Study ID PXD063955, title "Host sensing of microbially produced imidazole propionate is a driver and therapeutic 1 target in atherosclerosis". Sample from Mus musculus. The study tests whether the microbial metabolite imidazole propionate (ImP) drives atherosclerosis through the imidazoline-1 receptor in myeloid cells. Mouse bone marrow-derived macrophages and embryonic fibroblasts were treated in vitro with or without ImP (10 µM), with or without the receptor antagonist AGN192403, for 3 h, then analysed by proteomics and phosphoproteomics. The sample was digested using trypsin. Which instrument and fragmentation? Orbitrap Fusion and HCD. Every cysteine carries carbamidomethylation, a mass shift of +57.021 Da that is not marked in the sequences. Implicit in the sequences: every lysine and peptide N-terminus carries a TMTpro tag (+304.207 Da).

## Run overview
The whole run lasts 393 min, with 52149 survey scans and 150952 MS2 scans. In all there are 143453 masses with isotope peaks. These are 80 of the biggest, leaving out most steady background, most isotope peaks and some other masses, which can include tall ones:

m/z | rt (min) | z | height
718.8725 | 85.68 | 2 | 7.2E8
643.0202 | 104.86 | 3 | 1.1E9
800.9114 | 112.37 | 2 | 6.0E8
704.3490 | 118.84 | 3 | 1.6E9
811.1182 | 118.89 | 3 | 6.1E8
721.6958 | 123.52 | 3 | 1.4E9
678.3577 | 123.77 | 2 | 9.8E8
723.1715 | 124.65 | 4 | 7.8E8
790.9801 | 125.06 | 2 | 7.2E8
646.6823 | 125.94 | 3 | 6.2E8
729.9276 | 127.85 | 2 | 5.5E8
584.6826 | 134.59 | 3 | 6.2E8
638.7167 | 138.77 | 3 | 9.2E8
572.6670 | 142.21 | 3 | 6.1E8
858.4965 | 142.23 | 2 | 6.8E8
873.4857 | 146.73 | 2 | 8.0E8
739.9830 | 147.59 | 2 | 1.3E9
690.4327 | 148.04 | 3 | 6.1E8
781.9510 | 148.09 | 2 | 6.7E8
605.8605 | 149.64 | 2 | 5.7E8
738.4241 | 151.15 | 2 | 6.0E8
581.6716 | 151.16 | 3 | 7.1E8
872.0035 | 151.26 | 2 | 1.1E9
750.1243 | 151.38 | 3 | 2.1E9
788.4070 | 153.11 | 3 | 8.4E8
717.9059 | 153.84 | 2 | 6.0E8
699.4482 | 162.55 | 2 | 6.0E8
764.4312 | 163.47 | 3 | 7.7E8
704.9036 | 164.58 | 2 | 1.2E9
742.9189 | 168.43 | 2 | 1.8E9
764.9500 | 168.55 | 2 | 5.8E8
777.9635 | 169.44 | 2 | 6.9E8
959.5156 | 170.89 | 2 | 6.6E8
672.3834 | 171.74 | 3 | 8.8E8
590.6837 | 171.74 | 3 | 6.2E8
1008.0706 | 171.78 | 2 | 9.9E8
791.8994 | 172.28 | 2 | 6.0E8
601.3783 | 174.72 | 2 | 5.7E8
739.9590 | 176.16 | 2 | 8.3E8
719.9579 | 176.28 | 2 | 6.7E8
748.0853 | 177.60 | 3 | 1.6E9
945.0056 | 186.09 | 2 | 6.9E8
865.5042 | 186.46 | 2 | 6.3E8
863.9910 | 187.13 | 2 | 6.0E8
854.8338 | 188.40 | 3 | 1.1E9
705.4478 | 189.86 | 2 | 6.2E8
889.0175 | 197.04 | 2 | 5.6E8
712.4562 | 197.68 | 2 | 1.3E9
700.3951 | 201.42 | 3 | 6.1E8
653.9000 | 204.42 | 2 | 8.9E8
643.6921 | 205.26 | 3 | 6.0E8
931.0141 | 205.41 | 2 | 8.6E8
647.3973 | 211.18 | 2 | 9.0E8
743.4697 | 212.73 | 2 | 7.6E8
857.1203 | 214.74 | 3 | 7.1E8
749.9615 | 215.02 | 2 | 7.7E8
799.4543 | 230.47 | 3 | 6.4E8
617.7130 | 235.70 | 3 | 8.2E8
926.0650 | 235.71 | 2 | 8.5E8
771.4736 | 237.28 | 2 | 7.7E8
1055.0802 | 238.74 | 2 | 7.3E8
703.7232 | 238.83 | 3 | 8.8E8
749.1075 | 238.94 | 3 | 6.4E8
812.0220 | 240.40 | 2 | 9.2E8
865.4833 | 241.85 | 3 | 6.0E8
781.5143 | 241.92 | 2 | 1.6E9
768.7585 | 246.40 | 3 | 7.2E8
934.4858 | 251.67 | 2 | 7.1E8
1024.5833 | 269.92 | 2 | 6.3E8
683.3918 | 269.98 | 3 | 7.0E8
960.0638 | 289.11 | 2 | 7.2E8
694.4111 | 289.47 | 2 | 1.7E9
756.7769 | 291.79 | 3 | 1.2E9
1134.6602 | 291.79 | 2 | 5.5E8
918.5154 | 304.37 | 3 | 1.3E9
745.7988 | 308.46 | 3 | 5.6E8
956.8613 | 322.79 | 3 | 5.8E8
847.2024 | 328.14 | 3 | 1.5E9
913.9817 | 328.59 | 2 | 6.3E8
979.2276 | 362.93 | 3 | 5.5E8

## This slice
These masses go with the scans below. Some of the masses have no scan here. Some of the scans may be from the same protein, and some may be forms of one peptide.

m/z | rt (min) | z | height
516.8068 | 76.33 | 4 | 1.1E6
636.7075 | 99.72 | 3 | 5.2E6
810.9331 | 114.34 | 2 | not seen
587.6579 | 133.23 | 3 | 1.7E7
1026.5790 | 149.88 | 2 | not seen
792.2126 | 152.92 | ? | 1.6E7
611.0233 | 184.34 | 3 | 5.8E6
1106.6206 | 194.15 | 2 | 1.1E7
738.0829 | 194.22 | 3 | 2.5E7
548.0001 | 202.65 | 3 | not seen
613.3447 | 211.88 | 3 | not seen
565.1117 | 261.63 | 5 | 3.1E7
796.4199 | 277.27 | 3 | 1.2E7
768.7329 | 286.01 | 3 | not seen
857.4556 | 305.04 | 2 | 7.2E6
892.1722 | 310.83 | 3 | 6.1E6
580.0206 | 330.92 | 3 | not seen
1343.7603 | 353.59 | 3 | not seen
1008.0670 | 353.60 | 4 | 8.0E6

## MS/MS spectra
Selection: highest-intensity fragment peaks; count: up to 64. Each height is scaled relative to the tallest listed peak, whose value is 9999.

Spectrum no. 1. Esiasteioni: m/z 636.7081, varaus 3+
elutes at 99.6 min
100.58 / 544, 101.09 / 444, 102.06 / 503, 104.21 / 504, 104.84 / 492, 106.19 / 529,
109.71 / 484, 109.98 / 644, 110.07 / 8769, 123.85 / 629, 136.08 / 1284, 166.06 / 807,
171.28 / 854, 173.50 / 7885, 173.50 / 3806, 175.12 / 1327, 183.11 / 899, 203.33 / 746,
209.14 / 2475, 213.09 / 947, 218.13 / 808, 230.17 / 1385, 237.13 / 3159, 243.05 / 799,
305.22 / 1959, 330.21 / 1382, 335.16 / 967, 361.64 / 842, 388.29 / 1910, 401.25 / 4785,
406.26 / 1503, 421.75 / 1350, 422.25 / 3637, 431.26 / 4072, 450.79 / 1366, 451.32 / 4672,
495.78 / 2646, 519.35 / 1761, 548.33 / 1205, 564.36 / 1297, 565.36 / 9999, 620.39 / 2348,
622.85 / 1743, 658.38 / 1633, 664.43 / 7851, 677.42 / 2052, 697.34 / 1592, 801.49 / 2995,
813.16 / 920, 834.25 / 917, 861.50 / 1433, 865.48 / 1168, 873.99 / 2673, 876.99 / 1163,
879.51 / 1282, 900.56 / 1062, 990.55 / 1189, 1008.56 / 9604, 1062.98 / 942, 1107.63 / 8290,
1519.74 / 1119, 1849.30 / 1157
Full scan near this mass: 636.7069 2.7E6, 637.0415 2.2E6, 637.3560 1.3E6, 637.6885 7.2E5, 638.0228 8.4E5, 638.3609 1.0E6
Candidates:
* TLTGTTEVHVNK (prob. 99%)
Assignments: 102.06 Imm-E | 110.07 Imm-H | 209.14 VH-CO internal | 237.13 VH internal | 305.22 cleaved tag | 401.25 y4²⁺ | 406.26 b1 | 450.79 y5²⁺ | 451.32 y1 | 519.35 b2 | 548.33 y2-NH3 | 565.36 y2 | 620.39 b3 | 622.85 b9²⁺ | 664.43 y3 | 677.42 b4 | 801.49 y4 | 861.50 b6-H2O | 879.51 b6 | 900.56 y5 | 990.55 b7-H2O | 1008.56 b7 | 1107.63 b8

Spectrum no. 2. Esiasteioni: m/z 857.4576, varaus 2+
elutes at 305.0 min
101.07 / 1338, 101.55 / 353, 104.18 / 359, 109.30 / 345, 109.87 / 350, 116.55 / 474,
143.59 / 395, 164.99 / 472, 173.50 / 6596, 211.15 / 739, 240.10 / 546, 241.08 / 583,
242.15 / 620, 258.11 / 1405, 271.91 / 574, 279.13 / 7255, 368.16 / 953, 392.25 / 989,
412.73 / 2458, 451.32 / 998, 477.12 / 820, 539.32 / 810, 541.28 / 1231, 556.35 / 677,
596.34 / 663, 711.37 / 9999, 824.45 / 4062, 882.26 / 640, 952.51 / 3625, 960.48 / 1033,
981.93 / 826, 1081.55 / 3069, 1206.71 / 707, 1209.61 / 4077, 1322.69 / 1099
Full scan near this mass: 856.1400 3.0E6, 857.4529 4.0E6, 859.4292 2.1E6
Candidates:
* SFGDLQEQILPY (prob. 99%)
Assignments: 101.07 Imm-Q | 211.15 LP internal | 240.10 QE-H2O internal | 242.15 LQ internal | 258.11 QE internal | 279.13 y2 | 392.25 b1 | 539.32 b2 | 596.34 b3 | 711.37 b4 | 824.45 b5 | 952.51 b6 | 1081.55 b7 | 1209.61 b8 | 1322.69 b9

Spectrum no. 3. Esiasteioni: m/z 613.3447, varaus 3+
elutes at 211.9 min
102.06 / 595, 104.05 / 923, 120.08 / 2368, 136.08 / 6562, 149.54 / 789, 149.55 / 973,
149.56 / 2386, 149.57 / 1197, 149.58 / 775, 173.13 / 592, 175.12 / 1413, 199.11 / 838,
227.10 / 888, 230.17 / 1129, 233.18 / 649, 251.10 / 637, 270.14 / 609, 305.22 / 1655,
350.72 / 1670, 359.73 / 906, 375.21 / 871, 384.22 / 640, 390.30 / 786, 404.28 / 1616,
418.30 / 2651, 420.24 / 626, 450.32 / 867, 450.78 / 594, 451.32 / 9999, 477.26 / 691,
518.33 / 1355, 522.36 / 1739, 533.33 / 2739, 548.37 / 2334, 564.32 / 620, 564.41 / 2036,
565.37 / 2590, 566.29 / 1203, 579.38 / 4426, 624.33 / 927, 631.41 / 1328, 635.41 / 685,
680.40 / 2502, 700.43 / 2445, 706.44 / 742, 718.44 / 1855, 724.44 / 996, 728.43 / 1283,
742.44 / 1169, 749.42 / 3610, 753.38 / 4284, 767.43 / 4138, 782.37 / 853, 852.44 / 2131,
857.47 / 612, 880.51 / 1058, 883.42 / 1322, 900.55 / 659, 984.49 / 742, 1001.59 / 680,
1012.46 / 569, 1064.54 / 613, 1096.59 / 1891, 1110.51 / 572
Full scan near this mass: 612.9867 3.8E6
Candidates:
* VEFSLTDYGAK (prob. 99%)
Assignments: 102.06 Imm-E | 120.08 Imm-F | 136.08 Imm-Y | 305.22 cleaved tag | 404.28 b1 | 451.32 y1 | 522.36 y2 | 533.33 b2 | 579.38 y3 | 680.40 b3 | 742.44 y4 | 749.42 b4-H2O | 767.43 b4 | 857.47 y5 | 880.51 b5 | 1096.59 b7
Probably co-isolated: DGFEVMECIK (3+), giving 477.26 b2 | 564.41 y2 | 624.33 b3 | 724.44 y3 | 753.38 b4 | 852.44 b5

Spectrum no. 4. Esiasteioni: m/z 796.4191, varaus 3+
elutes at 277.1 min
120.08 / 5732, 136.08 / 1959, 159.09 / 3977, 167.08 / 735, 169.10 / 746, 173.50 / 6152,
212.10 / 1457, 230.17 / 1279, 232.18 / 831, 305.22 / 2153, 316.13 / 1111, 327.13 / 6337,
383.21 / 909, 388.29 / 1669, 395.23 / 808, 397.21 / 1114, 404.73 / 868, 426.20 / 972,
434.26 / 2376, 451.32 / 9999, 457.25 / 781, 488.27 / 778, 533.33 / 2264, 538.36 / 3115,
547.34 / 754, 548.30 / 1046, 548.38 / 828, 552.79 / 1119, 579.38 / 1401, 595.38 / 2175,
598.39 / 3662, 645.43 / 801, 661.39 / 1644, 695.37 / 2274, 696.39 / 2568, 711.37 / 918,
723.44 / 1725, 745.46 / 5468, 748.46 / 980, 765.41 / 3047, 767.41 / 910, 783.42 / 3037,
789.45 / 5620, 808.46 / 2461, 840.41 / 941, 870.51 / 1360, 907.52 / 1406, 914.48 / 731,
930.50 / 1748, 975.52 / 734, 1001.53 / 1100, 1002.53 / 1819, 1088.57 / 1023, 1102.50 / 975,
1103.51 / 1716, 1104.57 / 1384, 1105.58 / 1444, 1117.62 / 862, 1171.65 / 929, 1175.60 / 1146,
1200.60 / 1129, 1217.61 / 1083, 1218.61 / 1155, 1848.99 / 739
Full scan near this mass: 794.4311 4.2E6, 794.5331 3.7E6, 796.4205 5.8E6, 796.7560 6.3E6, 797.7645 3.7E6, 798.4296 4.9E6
Candidates:
* EVYSFASEPNDVFFK (prob. 99%)
Assignments: 120.08 Imm-F | 136.08 Imm-Y | 305.22 cleaved tag | 327.13 PND internal | 426.20 PNDV internal | 434.26 b1 | 451.32 y1 | 533.33 b2 | 598.39 y2 | 696.39 b3 | 745.46 y3 | 765.41 b4-H2O | 783.42 b4 | 930.50 b5 | 1001.53 b6 | 1088.57 b7 | 1217.61 b8 | 1218.61 b8+i
Probably co-isolated: ELNQWEALTEFGQSK (3+), giving 538.36 y2 | 547.34 b2 | 661.39 b3 | 723.44 y4 | 789.45 b4 | 870.51 y5 | 1104.57 b6 | 1175.60 b7

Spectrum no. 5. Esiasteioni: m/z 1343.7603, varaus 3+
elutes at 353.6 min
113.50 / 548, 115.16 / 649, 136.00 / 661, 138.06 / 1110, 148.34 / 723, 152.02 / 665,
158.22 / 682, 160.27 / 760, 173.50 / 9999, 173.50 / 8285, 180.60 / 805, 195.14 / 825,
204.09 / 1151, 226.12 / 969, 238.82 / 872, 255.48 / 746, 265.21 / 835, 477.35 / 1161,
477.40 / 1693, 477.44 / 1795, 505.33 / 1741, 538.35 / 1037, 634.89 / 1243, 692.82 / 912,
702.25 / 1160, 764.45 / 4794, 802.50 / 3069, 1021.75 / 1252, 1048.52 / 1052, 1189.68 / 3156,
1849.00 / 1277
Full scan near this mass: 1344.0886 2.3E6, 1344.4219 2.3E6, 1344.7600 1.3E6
Candidates:
* SLPSLPQQLIQPLTTYVSGGVQEVPLSQPESK (prob. 60%)
Assignments: 505.33 b2 | 538.35 y2 | 764.45 y4 | 802.50 b5 | 1189.68 y8

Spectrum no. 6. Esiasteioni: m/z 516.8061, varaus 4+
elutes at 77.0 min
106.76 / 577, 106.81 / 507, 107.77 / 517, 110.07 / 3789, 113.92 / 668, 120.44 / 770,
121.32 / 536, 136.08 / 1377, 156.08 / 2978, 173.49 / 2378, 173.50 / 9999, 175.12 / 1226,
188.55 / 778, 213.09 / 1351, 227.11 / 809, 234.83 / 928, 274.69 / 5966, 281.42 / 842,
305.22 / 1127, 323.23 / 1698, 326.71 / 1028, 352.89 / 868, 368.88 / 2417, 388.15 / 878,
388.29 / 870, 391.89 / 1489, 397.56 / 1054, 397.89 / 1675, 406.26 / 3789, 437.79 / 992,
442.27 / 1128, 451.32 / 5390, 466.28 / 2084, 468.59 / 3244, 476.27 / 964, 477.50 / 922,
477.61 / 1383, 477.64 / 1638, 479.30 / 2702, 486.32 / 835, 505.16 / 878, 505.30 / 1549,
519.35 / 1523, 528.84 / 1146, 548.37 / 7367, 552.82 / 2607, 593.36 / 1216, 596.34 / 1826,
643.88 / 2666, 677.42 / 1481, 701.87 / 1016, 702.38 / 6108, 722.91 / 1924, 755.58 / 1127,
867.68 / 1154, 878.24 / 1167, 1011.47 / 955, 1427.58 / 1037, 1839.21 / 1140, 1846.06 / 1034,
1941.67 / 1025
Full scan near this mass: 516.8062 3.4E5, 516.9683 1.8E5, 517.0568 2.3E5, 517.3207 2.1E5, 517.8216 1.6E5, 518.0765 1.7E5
Relative to scan 1, the neutral mass is about 156.09 Da heavier. Shared peaks include that scan's b1, b2 and b4. Shifted by that mass, divided by the ion's charge: that scan's y4²⁺ to 479.30 (y5²⁺ here), y5²⁺ to 528.84 (y6²⁺ here).
Candidates:
* TLTGTTEVHVNKR (prob. 99%)
Assignments: 110.07 Imm-H | 175.12 y1 | 305.22 cleaved tag | 352.89 y6³⁺ | 406.26 b1 | 479.30 y5²⁺ | 519.35 b2 | 528.84 y6²⁺ | 593.36 y7²⁺ | 643.88 y8²⁺ | 677.42 b4 | 722.91 y10²⁺

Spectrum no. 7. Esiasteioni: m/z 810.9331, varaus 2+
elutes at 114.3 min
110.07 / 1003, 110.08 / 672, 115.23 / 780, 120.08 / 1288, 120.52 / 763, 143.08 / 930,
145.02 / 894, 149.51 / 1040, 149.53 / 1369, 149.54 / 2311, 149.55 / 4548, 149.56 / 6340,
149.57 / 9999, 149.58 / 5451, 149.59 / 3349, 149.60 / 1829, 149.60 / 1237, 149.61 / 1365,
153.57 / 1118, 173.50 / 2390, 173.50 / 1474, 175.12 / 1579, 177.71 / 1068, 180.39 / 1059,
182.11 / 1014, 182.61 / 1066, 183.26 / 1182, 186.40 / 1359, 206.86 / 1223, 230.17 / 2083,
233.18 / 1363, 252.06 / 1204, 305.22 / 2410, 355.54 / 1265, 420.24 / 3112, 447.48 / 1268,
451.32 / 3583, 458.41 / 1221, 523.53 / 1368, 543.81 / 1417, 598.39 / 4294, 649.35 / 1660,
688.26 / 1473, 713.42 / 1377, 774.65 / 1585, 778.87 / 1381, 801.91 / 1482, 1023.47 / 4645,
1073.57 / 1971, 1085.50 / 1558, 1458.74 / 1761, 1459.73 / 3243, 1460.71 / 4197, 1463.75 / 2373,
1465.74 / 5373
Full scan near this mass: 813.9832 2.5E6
Candidates:
* DAGTCVDFK (prob. 99%)
Assignments: 120.08 Imm-F | 305.22 cleaved tag | 420.24 b1 | 451.32 y1 | 598.39 y2 | 649.35 b4 | 713.42 y3 | 1023.47 b7 | 1073.57 y6

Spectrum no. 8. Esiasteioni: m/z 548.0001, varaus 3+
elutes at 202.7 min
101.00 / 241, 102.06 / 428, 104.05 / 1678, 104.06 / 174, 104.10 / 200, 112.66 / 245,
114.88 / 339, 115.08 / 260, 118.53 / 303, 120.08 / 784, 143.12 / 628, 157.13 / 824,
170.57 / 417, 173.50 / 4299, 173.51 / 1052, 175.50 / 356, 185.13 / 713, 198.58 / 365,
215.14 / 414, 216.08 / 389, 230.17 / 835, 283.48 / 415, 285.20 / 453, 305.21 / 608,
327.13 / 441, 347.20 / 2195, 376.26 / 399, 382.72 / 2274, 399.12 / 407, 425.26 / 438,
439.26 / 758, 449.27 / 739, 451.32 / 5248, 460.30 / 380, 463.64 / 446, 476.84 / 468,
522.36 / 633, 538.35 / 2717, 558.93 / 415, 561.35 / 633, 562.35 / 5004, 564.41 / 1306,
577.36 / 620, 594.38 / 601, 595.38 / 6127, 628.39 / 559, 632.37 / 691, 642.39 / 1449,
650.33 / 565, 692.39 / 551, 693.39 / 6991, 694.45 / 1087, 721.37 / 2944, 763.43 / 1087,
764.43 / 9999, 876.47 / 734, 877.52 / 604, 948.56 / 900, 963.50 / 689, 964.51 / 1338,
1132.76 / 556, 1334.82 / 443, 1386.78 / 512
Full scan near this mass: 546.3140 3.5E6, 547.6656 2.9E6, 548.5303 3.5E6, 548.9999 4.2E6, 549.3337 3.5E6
Candidates:
* GSIMALAVGSK (prob. 99%)
Assignments: 104.05 Imm-M | 157.13 AL-CO internal | 185.13 AL internal | 305.21 cleaved tag | 449.27 b2 | 451.32 y1 | 538.35 y2 | 562.35 b3 | 577.36 y3-H2O | 595.38 y3 | 632.37 y10-NH3²⁺ | 693.39 b4 | 694.45 y4 | 764.43 b5 | 877.52 b6 | 948.56 b7

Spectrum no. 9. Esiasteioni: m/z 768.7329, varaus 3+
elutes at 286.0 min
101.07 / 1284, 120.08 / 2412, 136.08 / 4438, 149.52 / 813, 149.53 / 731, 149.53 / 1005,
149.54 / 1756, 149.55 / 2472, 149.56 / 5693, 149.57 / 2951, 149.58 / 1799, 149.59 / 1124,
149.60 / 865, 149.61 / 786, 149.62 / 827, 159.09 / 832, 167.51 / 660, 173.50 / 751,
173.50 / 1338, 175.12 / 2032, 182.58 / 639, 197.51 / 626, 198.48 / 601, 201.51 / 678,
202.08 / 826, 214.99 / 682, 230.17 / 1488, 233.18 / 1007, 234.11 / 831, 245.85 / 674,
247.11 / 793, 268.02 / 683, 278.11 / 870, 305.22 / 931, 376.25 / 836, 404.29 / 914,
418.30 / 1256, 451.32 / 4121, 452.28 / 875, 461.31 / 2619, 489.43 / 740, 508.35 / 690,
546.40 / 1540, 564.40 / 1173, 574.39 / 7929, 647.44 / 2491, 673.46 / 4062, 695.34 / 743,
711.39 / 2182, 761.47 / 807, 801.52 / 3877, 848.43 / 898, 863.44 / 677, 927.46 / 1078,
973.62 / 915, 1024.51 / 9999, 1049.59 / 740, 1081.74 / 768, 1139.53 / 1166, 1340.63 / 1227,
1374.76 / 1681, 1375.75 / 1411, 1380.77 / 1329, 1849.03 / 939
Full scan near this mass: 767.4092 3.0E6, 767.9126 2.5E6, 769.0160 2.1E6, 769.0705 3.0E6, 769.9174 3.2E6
Candidates:
* VGLVQYNSDPTDEFFLR (prob. 99%)
Assignments: 101.07 Imm-Q | 120.08 Imm-F | 136.08 Imm-Y | 175.12 y1 | 202.08 NS internal | 278.11 YN internal | 305.22 cleaved tag | 404.29 b1 | 461.31 b2 | 546.40 a3 | 574.39 b3 | 673.46 b4 | 711.39 y5 | 801.52 b5 | 927.46 y7 | 1024.51 y8 | 1139.53 y9 | 1340.63 y11

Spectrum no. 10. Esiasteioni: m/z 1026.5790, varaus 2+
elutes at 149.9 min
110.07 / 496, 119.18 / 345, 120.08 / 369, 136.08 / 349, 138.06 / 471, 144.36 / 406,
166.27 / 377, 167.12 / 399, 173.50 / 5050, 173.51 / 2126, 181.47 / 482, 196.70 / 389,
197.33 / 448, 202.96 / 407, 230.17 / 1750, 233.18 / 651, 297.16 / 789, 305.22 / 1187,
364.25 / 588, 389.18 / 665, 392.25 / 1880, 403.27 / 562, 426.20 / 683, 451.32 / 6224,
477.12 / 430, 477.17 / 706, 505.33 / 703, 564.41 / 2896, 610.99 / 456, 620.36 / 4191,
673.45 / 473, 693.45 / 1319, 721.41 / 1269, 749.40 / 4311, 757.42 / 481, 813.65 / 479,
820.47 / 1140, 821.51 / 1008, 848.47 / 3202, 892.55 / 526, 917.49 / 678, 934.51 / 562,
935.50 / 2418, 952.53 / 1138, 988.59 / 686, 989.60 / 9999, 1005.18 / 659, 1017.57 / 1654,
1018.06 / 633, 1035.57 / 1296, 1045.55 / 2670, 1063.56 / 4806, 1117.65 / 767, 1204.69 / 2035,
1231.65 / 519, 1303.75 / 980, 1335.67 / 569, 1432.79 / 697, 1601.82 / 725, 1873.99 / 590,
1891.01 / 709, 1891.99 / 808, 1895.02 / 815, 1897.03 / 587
Candidates:
* SLDEVSQPAQELK (prob. 99%)
Assignments: 297.16 QPA internal | 305.22 cleaved tag | 364.25 a1 | 392.25 b1 | 426.20 PAQE internal | 451.32 y1 | 505.33 b2 | 564.41 y2 | 620.36 b3 | 693.45 y3 | 721.41 a4 | 749.40 b4 | 820.47 a5 | 821.51 y4 | 848.47 b5 | 892.55 y5 | 917.49 b6-H2O | 935.50 b6 | 989.60 y6 | 1017.57 p-H2O²⁺ | 1018.06 p-NH3²⁺ | 1035.57 a7 | 1045.55 b7-H2O | 1063.56 b7 | 1117.65 y7 | 1204.69 y8 | 1231.65 b9 | 1303.75 y9 | 1432.79 y10 | 1601.82 b12

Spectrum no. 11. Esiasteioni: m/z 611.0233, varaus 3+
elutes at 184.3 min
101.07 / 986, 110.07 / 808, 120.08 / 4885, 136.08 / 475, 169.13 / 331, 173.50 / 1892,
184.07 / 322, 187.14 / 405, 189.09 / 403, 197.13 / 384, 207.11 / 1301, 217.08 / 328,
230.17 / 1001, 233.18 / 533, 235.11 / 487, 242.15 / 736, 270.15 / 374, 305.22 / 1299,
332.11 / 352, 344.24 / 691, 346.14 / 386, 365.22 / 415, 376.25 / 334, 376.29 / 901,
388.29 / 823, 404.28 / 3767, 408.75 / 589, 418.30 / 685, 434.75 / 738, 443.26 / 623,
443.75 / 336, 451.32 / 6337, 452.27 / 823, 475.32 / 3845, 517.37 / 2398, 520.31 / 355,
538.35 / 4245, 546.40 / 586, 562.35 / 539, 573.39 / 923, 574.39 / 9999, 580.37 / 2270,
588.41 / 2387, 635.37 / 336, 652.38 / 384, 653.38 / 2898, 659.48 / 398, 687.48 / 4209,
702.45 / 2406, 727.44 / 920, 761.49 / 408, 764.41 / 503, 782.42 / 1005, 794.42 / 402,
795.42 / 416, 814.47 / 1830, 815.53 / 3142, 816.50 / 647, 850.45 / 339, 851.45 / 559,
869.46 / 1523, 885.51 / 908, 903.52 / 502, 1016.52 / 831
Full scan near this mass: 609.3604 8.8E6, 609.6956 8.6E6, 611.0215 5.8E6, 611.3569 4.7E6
Candidates:
* VAVIQFSEDSK (prob. 99%)
Assignments: 101.07 Imm-Q | 120.08 Imm-F | 189.09 SE-CO internal | 207.11 FS-CO internal | 217.08 SE internal | 235.11 FS internal | 242.15 IQ internal | 305.22 cleaved tag | 332.11 SED internal | 376.29 a1 | 404.28 b1 | 451.32 y1 | 475.32 b2 | 538.35 y2 | 546.40 a3 | 574.39 b3 | 635.37 y3-H2O | 653.38 y3 | 659.48 a4 | 687.48 b4 | 764.41 y4-H2O | 782.42 y4 | 815.53 b5 | 851.45 y5-H2O | 869.46 y5 | 1016.52 y6
Probably co-isolated: VLANNSLSFEK (3+), giving 517.37 b2 | 580.37 y2 | 588.41 b3 | 702.45 b4 | 727.44 y3 | 814.47 y4 | 816.50 b5 | 903.52 b6

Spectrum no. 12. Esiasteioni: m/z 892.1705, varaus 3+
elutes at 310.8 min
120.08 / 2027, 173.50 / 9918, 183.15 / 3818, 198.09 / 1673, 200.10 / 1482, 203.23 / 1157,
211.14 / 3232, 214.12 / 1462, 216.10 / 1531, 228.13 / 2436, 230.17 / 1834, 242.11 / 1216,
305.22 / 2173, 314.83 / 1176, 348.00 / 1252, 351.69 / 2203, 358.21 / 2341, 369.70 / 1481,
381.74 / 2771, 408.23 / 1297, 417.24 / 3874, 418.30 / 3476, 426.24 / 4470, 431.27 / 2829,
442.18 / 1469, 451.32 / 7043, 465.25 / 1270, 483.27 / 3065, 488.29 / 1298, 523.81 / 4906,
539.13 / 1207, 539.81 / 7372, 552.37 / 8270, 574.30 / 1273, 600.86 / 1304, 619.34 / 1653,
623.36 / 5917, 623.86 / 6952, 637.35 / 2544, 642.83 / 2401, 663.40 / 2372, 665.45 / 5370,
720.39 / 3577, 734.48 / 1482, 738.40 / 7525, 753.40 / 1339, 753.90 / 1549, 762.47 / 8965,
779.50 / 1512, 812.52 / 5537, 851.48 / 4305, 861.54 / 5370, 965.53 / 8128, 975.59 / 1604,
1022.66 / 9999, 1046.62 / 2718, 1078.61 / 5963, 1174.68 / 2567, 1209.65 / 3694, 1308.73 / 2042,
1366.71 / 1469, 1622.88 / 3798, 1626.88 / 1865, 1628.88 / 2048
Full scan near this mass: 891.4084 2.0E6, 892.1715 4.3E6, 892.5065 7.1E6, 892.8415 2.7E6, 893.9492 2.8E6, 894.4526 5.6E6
Candidates:
* ASSSTINLMVNTEPLFLTK (prob. 99%)
Assignments: 120.08 Imm-F | 305.22 cleaved tag | 358.21 PLF internal | 451.32 y1 | 552.37 y2 | 619.34 b4-H2O | 637.35 b4 | 665.45 y3 | 720.39 b5-H2O | 738.40 b5 | 812.52 y4 | 851.48 b6 | 965.53 b7 | 1022.66 y6 | 1078.61 b8 | 1209.65 b9 | 1308.73 b10

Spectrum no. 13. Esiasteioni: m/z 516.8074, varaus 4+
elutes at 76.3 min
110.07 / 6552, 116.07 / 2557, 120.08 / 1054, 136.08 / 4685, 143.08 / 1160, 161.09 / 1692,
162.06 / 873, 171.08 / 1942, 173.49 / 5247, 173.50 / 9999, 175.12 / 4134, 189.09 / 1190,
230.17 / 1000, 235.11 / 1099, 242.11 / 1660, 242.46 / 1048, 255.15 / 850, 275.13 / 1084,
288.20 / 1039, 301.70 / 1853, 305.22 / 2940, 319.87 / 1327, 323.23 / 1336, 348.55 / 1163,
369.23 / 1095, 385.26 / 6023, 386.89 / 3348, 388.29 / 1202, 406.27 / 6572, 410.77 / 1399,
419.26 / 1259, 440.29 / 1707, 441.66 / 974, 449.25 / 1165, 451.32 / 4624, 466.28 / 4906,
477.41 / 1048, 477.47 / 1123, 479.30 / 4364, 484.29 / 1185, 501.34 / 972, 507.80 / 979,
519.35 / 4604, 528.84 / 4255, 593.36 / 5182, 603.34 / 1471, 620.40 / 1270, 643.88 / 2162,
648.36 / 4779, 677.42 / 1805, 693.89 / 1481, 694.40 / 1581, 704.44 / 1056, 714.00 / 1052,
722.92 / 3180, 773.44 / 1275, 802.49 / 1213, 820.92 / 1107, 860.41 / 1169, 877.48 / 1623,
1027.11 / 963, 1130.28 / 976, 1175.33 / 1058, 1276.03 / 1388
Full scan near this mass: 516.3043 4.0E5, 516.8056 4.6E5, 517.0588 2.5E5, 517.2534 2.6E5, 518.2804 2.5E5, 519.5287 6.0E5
The same precursor as scan 6. The peaks in common include scan 6's b2, b4, y1, y5²⁺, y6²⁺, y7²⁺, y8²⁺ and y10²⁺.
Candidates:
* TLTGTTEVHVNKR (prob. 99%)
Assignments: 110.07 Imm-H | 175.12 y1 | 305.22 cleaved tag | 319.87 y5³⁺ | 406.27 b1 | 410.77 y4²⁺ | 479.30 y5²⁺ | 501.34 b2-H2O | 519.35 b2 | 528.84 y6²⁺ | 593.36 y7²⁺ | 620.40 b3 | 643.88 y8²⁺ | 677.42 b4 | 694.40 y9²⁺ | 704.44 y3-NH3 | 722.92 y10²⁺ | 773.44 y11²⁺

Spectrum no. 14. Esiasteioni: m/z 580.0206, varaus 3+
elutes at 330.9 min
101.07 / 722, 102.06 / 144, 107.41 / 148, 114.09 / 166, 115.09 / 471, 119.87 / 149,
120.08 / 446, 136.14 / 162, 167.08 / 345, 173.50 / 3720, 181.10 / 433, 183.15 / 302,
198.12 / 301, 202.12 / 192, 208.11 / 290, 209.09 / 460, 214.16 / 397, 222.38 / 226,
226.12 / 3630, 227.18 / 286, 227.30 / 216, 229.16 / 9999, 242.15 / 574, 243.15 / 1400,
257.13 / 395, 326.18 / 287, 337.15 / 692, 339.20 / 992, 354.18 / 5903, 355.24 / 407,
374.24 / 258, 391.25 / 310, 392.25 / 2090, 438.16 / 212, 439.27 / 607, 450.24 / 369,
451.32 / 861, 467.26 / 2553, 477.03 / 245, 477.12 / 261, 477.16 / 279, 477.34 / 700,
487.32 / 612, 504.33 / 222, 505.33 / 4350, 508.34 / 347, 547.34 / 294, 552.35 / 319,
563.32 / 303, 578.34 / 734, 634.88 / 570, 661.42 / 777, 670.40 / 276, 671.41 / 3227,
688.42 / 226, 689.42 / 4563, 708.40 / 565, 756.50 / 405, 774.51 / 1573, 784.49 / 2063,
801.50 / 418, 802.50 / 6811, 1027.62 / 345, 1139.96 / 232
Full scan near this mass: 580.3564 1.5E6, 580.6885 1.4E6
Candidates:
* SLPSLPQQLIQPL (prob. 99%)
Assignments: 101.07 Imm-Q | 114.09 y1-H2O | 198.12 PQ-CO internal | 214.16 QL-CO internal | 226.12 PQ internal | 227.18 LI internal | 229.16 y2 | 242.15 QL internal | 257.13 QQ internal | 339.20 y3-H2O | 354.18 PQQ internal | 355.24 QLI internal | 392.25 b1 | 467.26 LPQQ internal | 477.34 a2 | 487.32 b2-H2O | 505.33 b2 | 661.42 a4 | 671.41 b4-H2O | 689.42 b4 | 708.40 PQQLIQ internal | 774.51 a5 | 784.49 b5-H2O | 802.50 b5 | 1027.62 b7

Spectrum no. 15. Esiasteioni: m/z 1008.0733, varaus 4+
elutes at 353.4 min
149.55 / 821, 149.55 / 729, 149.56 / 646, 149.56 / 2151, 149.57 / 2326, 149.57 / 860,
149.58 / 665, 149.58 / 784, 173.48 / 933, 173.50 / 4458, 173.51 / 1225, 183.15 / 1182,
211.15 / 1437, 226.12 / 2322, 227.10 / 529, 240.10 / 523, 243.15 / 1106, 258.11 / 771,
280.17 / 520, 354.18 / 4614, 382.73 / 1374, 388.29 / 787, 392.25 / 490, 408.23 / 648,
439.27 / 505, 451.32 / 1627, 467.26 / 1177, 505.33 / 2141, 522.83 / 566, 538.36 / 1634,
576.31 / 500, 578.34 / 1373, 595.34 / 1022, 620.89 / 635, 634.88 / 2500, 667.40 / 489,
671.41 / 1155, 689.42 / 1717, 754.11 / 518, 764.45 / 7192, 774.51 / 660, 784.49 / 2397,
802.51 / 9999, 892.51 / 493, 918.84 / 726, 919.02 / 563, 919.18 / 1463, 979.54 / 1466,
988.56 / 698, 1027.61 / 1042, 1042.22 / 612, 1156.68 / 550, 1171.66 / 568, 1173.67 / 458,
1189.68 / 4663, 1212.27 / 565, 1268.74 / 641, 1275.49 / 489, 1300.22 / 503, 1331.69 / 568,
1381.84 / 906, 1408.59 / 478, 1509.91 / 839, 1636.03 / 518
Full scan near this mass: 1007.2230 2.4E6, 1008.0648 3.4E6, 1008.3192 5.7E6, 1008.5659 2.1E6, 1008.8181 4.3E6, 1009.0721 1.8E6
Against scan 14, the neutral mass is about 2291.22 Da heavier. Shared peaks include scan 14's b1, b2, b4, b5 and b7.
Candidates:
* SLPSLPQQLIQPLTTYVSGGVQEVPLSQPESK (prob. 90%)
Assignments: 183.15 LP-CO internal | 211.15 LP internal | 226.12 PQ internal | 227.10 PE internal | 240.10 QE-H2O internal | 258.11 QE internal | 354.18 PQQ internal | 382.73 y4²⁺ | 392.25 b1 | 451.32 y1 | 467.26 LPQQ internal | 505.33 b2 | 538.36 y2 | 576.31 PLTTY internal | 595.34 y8²⁺ | 667.40 y3 | 671.41 b4-H2O | 689.42 b4 | 764.45 y4 | 774.51 a5 | 784.49 b5-H2O | 802.51 b5 | 892.51 y5 | 979.54 y6 | 1027.61 b7 | 1189.68 y8 | 1381.84 b10 | 1509.91 b11

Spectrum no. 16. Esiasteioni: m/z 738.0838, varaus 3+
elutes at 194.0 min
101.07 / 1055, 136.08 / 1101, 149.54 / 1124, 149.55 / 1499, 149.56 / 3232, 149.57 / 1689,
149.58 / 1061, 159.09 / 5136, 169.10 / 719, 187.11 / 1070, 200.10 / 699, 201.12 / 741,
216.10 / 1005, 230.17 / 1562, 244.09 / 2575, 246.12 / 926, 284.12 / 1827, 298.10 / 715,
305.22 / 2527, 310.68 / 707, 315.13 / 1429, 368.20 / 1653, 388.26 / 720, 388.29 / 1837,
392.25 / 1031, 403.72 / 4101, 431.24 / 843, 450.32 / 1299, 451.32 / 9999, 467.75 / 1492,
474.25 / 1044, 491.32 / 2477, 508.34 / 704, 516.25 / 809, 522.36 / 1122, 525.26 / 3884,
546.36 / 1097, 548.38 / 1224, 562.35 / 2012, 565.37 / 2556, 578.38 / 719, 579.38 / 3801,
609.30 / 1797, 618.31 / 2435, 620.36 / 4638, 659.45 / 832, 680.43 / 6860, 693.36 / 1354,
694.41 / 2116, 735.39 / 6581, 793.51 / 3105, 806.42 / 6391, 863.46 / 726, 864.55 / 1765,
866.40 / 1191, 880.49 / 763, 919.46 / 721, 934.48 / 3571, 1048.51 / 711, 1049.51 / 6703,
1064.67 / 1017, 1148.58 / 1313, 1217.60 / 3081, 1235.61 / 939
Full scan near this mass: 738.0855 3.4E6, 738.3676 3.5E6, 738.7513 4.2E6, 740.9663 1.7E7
Candidates:
* SVEDAQDVSLALTQK (prob. 99%)
Assignments: 101.07 Imm-Q | 169.10 VS-H2O internal | 187.11 VS internal | 200.10 AQ internal | 201.12 SL internal | 216.10 QD-CO internal | 244.09 QD internal | 305.22 cleaved tag | 315.13 DAQ internal | 388.26 y4-H2O²⁺ | 392.25 b1 | 451.32 y1 | 491.32 b2 | 562.35 y2-NH3 | 579.38 y2 | 620.36 b3 | 680.43 y3 | 735.39 b4 | 793.51 y4 | 806.42 b5 | 864.55 y5 | 934.48 b6 | 1049.51 b7 | 1064.67 y7 | 1148.58 b8 | 1217.60 b9-H2O | 1235.61 b9

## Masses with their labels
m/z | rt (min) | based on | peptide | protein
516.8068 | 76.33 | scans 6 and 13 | TLTGTTEVHVNKR | Col6a3
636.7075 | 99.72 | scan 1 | TLTGTTEVHVNK | Col6a3
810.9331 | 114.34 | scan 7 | DAGTCVDFK | Col6a3
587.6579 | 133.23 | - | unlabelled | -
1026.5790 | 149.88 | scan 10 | SLDEVSQPAQELK | Col6a3
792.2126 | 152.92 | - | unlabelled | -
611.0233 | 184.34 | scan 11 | VAVIQFSEDSK | Col6a3
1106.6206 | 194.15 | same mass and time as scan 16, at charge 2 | SVEDAQDVSLALTQK | Col6a3
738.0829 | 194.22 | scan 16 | SVEDAQDVSLALTQK | Col6a3
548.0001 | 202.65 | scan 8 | GSIMALAVGSK | Col6a3
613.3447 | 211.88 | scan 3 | VEFSLTDYGAK | Col6a3
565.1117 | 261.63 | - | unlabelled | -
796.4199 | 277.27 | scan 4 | EVYSFASEPNDVFFK | Col6a3
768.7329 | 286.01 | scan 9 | VGLVQYNSDPTDEFFLR | Col6a3
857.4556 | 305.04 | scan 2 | SFGDLQEQILPY | Col6a3
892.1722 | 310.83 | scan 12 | ASSSTINLMVNTEPLFLTK | Col6a3
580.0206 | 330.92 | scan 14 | SLPSLPQQLIQPL | Col6a3
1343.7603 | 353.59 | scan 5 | SLPSLPQQLIQPLTTYVSGGVQEVPLSQPESK (uncertain) | Col6a3, if the peptide is right
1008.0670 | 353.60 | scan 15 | SLPSLPQQLIQPLTTYVSGGVQEVPLSQPESK | Col6a3

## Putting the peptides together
- Scans 1, 2, 3, 4, 6, 7, 8, 9, 10, 11, 12, 13, 14, 15 and 16: 14 peptides of Collagen alpha-3(VI) chain (Col6a3, E9PWQ3). These scans cover residues 406-417, 560-572, 574-584, 625-637, 803-834, 1268-1278, 1675-1691, 1752-1766, 2682-2692, 2779-2793, 3206-3224 and 3233-3241 of its 3284 residues. Scan 5 may belong here too.